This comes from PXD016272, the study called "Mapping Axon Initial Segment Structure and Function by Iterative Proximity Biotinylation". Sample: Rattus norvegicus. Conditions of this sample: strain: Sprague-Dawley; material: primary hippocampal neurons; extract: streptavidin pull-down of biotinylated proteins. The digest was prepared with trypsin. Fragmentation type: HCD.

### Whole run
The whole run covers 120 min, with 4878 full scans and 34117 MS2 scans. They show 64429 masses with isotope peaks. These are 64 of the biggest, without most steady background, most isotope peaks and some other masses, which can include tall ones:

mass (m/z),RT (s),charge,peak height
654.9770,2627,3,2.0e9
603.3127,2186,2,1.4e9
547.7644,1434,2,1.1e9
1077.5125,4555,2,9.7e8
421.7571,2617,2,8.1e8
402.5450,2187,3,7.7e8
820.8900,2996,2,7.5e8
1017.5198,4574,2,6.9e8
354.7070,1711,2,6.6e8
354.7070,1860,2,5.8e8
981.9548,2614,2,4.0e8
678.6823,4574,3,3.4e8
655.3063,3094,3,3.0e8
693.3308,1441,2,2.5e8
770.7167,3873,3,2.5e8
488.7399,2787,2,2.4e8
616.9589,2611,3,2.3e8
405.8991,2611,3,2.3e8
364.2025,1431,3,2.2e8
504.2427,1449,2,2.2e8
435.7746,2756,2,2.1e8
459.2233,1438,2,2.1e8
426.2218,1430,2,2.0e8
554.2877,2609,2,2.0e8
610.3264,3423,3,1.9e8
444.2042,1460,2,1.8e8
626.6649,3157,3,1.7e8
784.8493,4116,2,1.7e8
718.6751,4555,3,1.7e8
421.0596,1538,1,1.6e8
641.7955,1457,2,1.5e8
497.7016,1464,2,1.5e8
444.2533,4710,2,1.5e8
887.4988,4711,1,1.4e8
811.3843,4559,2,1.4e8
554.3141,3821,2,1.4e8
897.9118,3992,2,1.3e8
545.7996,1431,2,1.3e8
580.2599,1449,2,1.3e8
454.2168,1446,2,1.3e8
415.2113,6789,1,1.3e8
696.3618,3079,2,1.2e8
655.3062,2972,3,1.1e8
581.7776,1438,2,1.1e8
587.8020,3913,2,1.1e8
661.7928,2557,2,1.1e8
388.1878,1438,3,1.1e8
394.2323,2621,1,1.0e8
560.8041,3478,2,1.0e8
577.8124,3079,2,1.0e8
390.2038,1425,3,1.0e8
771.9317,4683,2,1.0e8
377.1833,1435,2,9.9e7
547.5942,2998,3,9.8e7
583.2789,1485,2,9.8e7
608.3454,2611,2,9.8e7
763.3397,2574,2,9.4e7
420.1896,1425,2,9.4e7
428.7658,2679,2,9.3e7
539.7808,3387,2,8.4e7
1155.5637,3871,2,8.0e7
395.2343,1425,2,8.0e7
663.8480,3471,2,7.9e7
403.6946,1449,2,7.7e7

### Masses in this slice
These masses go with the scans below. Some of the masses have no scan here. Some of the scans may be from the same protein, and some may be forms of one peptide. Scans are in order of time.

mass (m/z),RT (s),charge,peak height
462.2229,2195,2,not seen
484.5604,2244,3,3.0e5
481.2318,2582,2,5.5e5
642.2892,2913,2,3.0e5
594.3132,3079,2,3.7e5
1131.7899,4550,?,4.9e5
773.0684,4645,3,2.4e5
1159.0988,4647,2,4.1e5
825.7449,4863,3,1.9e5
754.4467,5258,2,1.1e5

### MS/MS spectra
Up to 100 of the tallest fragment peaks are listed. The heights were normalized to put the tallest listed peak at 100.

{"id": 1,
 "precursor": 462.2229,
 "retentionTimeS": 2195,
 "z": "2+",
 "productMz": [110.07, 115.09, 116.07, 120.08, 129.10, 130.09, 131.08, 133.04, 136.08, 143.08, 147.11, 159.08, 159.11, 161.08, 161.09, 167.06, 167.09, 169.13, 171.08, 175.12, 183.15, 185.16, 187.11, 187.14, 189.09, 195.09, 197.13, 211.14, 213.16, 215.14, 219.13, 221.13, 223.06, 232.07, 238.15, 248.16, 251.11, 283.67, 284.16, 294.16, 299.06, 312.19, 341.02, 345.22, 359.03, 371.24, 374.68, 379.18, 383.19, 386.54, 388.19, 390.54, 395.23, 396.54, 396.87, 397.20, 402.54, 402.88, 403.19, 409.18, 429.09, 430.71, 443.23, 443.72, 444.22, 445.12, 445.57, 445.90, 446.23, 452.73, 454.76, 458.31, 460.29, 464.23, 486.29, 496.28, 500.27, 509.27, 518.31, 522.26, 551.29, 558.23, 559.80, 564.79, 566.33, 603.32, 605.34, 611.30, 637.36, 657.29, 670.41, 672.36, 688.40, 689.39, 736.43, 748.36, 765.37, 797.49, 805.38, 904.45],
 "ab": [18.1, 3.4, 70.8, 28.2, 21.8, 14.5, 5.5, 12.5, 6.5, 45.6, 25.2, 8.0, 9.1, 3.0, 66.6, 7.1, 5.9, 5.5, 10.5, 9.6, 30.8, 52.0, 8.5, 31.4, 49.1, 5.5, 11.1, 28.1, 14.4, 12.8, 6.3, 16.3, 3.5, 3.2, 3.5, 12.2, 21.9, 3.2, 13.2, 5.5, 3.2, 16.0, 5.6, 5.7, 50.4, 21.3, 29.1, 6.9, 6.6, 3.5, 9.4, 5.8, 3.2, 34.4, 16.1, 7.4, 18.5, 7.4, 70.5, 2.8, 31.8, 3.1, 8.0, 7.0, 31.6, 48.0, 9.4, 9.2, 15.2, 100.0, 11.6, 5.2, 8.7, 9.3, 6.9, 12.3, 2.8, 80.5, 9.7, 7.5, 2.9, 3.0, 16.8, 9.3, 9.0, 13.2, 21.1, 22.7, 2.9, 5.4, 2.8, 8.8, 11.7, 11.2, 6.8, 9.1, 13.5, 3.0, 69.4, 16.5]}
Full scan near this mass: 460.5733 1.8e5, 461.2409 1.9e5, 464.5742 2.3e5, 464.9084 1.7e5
Marked peaks:
y1 +R	175.12
y3 +PV	371.24
y4 +F	518.31
y5 +S	605.34
y6 +C[Carbamidomethyl]	765.37
y6^2	383.19
b2 +GT	159.08
a2	131.08
imm(F)	120.08
imm(C(cam))	133.04
Candidates, best first:
#1 GTC[Carbamidomethyl]SFPVR	0.90
Source protein: Numb-like protein (Numbl, A1L1I3)

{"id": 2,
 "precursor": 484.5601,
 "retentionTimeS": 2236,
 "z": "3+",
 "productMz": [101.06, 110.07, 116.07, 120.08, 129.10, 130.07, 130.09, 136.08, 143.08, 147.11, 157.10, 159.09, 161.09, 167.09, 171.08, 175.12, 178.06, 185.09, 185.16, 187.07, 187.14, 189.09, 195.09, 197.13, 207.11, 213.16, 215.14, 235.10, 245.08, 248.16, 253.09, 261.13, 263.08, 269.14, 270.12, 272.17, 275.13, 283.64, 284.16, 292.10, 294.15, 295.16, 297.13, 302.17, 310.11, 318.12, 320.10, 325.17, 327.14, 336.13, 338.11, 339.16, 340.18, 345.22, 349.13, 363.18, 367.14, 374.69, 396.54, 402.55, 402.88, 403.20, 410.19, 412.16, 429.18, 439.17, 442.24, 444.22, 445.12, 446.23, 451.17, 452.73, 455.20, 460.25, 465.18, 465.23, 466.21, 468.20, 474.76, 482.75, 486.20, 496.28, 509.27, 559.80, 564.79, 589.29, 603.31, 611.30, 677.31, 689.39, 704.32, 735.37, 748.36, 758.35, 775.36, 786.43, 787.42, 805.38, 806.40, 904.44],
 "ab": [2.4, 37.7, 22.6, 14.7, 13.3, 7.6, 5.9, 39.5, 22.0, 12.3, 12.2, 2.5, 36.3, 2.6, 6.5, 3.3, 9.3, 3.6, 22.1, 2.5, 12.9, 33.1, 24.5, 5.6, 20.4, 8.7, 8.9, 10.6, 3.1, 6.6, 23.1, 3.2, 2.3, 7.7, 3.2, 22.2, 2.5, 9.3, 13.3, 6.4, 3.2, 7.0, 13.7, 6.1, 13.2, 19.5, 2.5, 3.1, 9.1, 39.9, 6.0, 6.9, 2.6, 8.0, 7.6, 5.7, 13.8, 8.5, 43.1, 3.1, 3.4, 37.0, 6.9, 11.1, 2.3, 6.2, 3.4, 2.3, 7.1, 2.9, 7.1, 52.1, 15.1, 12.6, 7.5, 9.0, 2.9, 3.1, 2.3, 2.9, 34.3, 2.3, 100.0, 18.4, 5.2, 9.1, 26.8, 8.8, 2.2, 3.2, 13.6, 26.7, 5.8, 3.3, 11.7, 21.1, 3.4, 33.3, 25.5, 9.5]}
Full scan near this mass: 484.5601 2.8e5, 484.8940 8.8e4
Marked peaks:
y1 +R	175.12
y3 +AV	345.22
y4 +D	460.25
y5 +E	589.29
y6 +D	704.32
y7 +A	775.36
b3 +PHQ	363.18
b4^2 +W	275.13
b5 +Q	677.31
b5^2	339.16
b6 +A	748.36
b6^2	374.69
y4-H2O	442.24
imm(H)	110.07
imm(W)	159.09
Candidates, best first:
#1 PHQWQADEDAVR	0.90
Source protein: Numb-like protein (Numbl, A1L1I3)

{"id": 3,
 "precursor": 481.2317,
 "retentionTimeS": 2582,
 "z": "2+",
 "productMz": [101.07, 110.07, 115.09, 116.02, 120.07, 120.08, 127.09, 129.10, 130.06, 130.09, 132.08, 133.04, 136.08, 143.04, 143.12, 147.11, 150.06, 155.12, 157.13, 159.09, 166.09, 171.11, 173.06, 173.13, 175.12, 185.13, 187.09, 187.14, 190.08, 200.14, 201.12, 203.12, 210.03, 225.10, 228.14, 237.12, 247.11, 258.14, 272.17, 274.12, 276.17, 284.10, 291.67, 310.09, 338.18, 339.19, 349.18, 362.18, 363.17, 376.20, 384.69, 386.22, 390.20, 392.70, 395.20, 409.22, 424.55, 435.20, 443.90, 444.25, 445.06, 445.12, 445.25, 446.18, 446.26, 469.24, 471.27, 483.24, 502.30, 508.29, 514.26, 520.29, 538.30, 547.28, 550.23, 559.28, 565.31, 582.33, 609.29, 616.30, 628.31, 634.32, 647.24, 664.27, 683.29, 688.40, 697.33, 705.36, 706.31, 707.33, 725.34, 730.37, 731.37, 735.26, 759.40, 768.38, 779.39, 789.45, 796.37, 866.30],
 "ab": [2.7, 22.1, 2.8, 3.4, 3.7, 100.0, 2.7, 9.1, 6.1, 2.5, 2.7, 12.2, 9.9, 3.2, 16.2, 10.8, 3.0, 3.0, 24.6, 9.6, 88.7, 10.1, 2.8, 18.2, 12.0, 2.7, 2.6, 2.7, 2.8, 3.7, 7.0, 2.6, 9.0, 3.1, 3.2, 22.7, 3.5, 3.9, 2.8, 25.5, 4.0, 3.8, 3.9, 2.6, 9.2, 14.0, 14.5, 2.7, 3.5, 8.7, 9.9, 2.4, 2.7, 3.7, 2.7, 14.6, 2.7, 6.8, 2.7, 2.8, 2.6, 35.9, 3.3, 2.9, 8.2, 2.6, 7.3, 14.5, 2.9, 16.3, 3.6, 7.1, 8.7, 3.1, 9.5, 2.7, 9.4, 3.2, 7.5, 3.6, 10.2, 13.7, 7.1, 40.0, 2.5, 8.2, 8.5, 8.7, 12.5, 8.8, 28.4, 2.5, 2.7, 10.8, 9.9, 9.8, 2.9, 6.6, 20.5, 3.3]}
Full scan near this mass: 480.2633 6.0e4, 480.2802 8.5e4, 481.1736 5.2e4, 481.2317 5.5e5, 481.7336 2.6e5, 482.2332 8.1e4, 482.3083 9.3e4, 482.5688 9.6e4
Marked peaks:
y1 +F	166.09
y2 +A	237.12
b2 +LS	201.12
b3 +H	338.18
b4 +A	409.22
b5 +V	508.29
b6 +G	565.31
b7 +C[Carbamidomethyl]	725.34
b7^2	363.17
b8 +A	796.37
b7-H2O	707.33
a2	173.13
a8	768.38
int AVG	228.14
int SHAV	395.20
imm(H)	110.07
imm(F)	120.08
imm(C(cam))	133.04
Candidates, best first:
#1 LSHAVGC[Carbamidomethyl]AF	0.99
Source protein: Numb-like protein (Numbl, A1L1I3) (or a close relative)

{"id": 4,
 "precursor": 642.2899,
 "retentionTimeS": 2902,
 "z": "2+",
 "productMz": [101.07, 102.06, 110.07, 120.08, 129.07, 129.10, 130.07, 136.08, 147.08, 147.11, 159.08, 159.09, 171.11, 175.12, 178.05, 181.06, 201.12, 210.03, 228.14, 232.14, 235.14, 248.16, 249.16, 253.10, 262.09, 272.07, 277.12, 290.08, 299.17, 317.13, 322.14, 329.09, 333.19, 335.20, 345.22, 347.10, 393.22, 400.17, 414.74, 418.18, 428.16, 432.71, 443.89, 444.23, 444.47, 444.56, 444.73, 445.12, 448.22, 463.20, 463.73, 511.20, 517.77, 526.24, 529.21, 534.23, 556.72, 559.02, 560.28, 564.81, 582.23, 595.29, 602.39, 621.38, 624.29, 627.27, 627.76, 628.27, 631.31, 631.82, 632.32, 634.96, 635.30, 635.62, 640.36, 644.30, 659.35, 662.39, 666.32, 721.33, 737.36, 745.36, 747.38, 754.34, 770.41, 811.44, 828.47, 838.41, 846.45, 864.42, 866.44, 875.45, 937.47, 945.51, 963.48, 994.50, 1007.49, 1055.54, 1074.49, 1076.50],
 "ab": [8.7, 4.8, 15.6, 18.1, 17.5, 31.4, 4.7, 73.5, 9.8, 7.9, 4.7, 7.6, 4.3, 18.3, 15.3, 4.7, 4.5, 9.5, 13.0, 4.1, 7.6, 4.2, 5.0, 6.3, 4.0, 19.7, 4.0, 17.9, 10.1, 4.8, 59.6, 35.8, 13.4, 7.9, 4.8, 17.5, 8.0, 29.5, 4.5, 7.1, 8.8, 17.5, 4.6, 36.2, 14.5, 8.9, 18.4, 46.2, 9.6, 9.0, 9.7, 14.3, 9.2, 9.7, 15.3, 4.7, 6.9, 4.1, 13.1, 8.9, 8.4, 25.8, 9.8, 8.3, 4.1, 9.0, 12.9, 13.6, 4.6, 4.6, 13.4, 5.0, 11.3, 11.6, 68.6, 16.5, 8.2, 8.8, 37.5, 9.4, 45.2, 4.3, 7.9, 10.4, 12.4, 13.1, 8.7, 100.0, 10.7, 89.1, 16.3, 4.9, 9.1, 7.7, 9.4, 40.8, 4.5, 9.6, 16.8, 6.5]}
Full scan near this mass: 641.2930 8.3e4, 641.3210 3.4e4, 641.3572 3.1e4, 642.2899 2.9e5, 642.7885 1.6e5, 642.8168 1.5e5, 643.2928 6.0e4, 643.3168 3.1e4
Marked peaks:
y1 +R	175.12
y3 +AS	333.19
y4 +D	448.22
y5 +F	595.29
y6 +A	666.32
y7 +A	737.36
y8 +T	838.41
y9 +V	937.47
y10 +G	994.50
b2 +EC[Carbamidomethyl]	290.08
b3 +G	347.10
b2-H2O	272.07
b3-H2O	329.09
b4-H2O	428.16
b5-H2O	529.21
a1	102.06
a2	262.09
int C[Carbamidomethyl]GV	317.13
int C[Carbamidomethyl]GVT	418.18
imm(F)	120.08
Candidates, best first:
#1 EC[Carbamidomethyl]GVTAAFDASR	0.99
Source protein: Numb-like protein (Numbl, A1L1I3)

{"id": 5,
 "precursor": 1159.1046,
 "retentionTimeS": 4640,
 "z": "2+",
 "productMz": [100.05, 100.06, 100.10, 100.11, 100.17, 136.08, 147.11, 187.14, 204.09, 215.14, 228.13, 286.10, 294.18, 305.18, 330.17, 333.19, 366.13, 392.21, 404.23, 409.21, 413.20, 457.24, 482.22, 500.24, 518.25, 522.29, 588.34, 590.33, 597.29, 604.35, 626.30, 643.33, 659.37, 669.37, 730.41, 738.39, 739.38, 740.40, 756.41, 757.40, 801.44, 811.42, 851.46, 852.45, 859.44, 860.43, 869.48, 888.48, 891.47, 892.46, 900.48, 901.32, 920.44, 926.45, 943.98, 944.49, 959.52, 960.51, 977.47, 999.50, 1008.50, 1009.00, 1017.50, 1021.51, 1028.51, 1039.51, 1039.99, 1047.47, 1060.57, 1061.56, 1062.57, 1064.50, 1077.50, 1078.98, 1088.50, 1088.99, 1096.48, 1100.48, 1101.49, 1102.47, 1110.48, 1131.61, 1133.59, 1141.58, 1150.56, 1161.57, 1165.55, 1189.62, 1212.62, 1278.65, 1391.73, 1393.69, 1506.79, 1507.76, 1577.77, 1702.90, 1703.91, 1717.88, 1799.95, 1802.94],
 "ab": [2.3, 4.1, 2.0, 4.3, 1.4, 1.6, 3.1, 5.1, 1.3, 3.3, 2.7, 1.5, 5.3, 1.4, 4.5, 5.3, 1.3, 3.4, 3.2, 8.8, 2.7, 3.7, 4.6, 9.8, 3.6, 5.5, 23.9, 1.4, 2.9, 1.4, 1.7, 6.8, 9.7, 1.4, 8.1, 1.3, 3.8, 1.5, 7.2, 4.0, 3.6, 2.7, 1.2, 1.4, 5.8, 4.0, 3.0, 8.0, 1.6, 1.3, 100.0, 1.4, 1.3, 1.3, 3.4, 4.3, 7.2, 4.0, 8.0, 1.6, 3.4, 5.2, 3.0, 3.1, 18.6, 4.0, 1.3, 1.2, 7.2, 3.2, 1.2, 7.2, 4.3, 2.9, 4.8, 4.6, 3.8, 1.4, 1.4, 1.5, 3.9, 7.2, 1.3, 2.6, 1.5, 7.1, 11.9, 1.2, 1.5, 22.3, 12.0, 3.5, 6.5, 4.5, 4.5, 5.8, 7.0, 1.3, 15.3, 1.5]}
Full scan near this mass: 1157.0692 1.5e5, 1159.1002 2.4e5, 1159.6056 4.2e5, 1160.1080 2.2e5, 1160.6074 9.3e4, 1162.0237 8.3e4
Marked peaks:
y1 +K	147.11
y3 +SA	305.18
y4 +S	392.21
y6 +PV	588.34
y7 +A	659.37
y8 +A	730.41
y9 +A	801.44
y10 +S	888.48
y11 +A	959.52
y12 +T	1060.57
y13 +A	1131.61
y14 +F	1278.65
y15 +I	1391.73
y16 +D	1506.79
y18 +PV	1702.90
y19 +P	1799.95
y19^2	900.48
b2 +TI	215.14
b3 +D	330.17
b5 +TS	518.25
b8 +PPV	811.42
b9 +D	926.45
y19-H2O^2	891.47
b4-H2O	413.20
b5-H2O	500.24
b6-H2O	597.29
b10-H2O	1021.51
a2	187.14
int PPV	294.18
int PPVD	409.21
int PPVDI	522.29
y18 isotope	1703.91
Candidates, best first:
#1 TIDTSPPVDIFATASAAAPVSSAK	0.99
Source protein: Clathrin coat assembly protein AP180 (Snap91, Q05140)

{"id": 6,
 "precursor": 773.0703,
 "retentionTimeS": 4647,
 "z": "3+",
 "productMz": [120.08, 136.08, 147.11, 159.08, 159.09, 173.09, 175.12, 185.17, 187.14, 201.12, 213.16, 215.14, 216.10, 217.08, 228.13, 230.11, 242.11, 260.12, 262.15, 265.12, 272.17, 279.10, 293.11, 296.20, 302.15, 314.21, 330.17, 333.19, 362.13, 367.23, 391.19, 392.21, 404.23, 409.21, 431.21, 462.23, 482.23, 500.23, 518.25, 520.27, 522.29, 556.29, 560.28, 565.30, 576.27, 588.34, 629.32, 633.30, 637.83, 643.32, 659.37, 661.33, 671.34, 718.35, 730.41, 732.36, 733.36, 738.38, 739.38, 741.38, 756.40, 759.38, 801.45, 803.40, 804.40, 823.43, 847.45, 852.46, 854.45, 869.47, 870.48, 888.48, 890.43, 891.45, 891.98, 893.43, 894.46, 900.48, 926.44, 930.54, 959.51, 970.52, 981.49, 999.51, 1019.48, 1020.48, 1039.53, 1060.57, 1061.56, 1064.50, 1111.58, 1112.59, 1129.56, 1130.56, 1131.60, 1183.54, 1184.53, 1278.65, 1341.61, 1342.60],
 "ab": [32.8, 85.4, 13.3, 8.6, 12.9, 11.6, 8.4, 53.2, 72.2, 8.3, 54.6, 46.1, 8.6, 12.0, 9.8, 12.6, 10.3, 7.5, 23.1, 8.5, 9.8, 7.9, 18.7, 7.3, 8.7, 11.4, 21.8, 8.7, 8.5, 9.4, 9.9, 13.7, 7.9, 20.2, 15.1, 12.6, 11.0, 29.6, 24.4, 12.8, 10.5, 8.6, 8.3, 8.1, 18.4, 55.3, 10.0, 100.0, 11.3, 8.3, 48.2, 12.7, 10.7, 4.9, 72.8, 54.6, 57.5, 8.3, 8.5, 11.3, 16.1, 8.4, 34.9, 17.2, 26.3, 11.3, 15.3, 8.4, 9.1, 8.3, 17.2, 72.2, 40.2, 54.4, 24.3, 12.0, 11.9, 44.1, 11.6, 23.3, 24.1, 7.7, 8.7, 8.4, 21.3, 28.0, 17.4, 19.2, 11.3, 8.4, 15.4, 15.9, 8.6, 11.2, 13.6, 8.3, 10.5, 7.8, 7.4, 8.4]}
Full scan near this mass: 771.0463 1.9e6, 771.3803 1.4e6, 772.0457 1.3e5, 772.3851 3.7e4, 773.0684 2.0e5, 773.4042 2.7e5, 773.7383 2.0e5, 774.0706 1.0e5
The same neutral mass as scan 5, in a different charge state and at about the same time. The peaks in common include scan 5's y7, y8, y9, y10, y11, y12, y13 and y19^2.
Marked peaks:
y1 +K	147.11
y4 +SSA	392.21
y6 +PV	588.34
y7 +A	659.37
y8 +A	730.41
y9 +A	801.45
y10 +S	888.48
y11 +A	959.51
y12 +T	1060.57
y13 +A	1131.60
y19^2	900.48
b2 +TI	215.14
b3 +D	330.17
b4 +T	431.21
b5 +S	518.25
b9	926.44
b10 +I	1039.53
y2-NH3	201.12
b5-H2O	500.23
a2	187.14
int ASA	230.11
int TAS-H2O	242.11
int TAS	260.12
int PPVD	409.21
int PPVDI	522.29
imm(F)	120.08
Candidates, best first:
#1 TIDTSPPVDIFATASAAAPVSSAK	0.99
Source protein: Clathrin coat assembly protein AP180 (Snap91, Q05140)

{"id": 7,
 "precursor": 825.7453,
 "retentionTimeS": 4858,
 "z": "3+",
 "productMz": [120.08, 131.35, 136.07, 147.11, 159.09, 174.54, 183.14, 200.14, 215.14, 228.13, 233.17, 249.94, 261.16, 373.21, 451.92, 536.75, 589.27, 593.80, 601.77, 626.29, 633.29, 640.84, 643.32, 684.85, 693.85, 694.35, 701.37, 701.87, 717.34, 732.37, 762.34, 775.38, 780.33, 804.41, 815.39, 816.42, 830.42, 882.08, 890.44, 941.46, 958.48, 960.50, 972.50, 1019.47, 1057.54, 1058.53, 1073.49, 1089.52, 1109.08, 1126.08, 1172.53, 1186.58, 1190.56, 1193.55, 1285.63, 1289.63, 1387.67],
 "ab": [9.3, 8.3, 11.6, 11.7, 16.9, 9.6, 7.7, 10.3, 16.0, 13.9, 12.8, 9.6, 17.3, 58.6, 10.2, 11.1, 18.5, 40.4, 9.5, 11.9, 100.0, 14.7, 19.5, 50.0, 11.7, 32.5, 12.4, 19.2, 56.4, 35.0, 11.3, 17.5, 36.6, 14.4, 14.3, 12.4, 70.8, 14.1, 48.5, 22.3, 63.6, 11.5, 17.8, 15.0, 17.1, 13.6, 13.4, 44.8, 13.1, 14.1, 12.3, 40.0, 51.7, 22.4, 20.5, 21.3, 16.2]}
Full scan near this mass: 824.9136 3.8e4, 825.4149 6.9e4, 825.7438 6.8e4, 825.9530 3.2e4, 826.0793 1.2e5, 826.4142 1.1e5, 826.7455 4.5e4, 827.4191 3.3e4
Marked peaks:
y1 +K	147.11
y3 +PE	373.21
y5 +DT	589.27
y6 +Q	717.34
y7 +L	830.42
y8 +Q	958.48
y9 +M	1089.52
y10 +T	1190.56
y11 +V	1289.63
b2 +IT	215.14
b9	1057.54
b10 +E	1186.58
b10^2	593.80
b11 +V	1285.63
b11^2	643.32
b12^2 +T	693.85
y8-NH3	941.46
y9-NH3^2	536.75
b12-H2O^2	684.85
Candidates, best first:
#1 ITELDKDLEEVTMQLQDTPEK	0.99
Source protein: Gamma-aminobutyric acid type B receptor subunit 2 (Gabbr2, O88871)

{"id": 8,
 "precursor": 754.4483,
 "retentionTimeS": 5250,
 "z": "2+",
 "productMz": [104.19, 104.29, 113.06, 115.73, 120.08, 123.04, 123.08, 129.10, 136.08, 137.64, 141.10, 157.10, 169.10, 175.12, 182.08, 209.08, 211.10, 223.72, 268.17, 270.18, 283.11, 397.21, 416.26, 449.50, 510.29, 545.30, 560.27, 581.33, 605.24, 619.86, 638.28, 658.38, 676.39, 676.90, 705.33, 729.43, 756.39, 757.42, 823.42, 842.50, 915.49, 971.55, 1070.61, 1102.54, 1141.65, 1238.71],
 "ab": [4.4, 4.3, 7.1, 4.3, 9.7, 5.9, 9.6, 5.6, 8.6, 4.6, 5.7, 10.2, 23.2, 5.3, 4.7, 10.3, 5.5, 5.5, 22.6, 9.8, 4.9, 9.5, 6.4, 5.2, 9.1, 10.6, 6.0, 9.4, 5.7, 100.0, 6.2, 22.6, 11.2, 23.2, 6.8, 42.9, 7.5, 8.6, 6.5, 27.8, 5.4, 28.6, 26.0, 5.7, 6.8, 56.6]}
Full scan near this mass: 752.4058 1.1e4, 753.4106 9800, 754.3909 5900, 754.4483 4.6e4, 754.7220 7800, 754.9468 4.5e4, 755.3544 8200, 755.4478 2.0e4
Marked peaks:
y1 +R	175.12
y3 +QI	416.26
y4 +E	545.30
y5 +I	658.38
y6 +A	729.43
y7 +L	842.50
y8 +E	971.55
y9 +V	1070.61
y10 +A	1141.65
y11 +P	1238.71
y11^2	619.86
y12^2 +L	676.39
b2 +GV	157.10
b3 +L	270.18
a2	129.10
int PA-CO	141.10
int PA	169.10
int PAV	268.17
int PAVE	397.21
int PAVEL	510.29
int PAVELA	581.33
Candidates, best first:
#1 GVLPAVELAIEQIR	0.99
Source protein: Gamma-aminobutyric acid type B receptor subunit 2 (Gabbr2, O88871)

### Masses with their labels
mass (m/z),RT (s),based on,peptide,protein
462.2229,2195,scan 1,GTC[Carbamidomethyl]SFPVR,Numbl
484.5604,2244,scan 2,PHQWQADEDAVR,Numbl
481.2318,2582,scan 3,LSHAVGC[Carbamidomethyl]AF,Numbl (or a close relative)
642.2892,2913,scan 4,EC[Carbamidomethyl]GVTAAFDASR,Numbl
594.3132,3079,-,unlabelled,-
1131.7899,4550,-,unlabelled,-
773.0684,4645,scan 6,TIDTSPPVDIFATASAAAPVSSAK,Snap91
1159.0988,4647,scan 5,TIDTSPPVDIFATASAAAPVSSAK,Snap91
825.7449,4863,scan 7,ITELDKDLEEVTMQLQDTPEK,Gabbr2
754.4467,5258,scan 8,GVLPAVELAIEQIR,Gabbr2

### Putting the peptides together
- Scans 1, 2, 3 and 4: 4 peptides of Numb-like protein (Numbl, A1L1I3). These scans cover residues 63-74, 76-83, 184-192 and 205-216 of its 614 residues. 1 of the peptides could also come from a close relative.
- Scans 7 and 8: 2 peptides of Gamma-aminobutyric acid type B receptor subunit 2 (Gabbr2, O88871). These scans cover residues 75-88 and 801-821 of its 940 residues.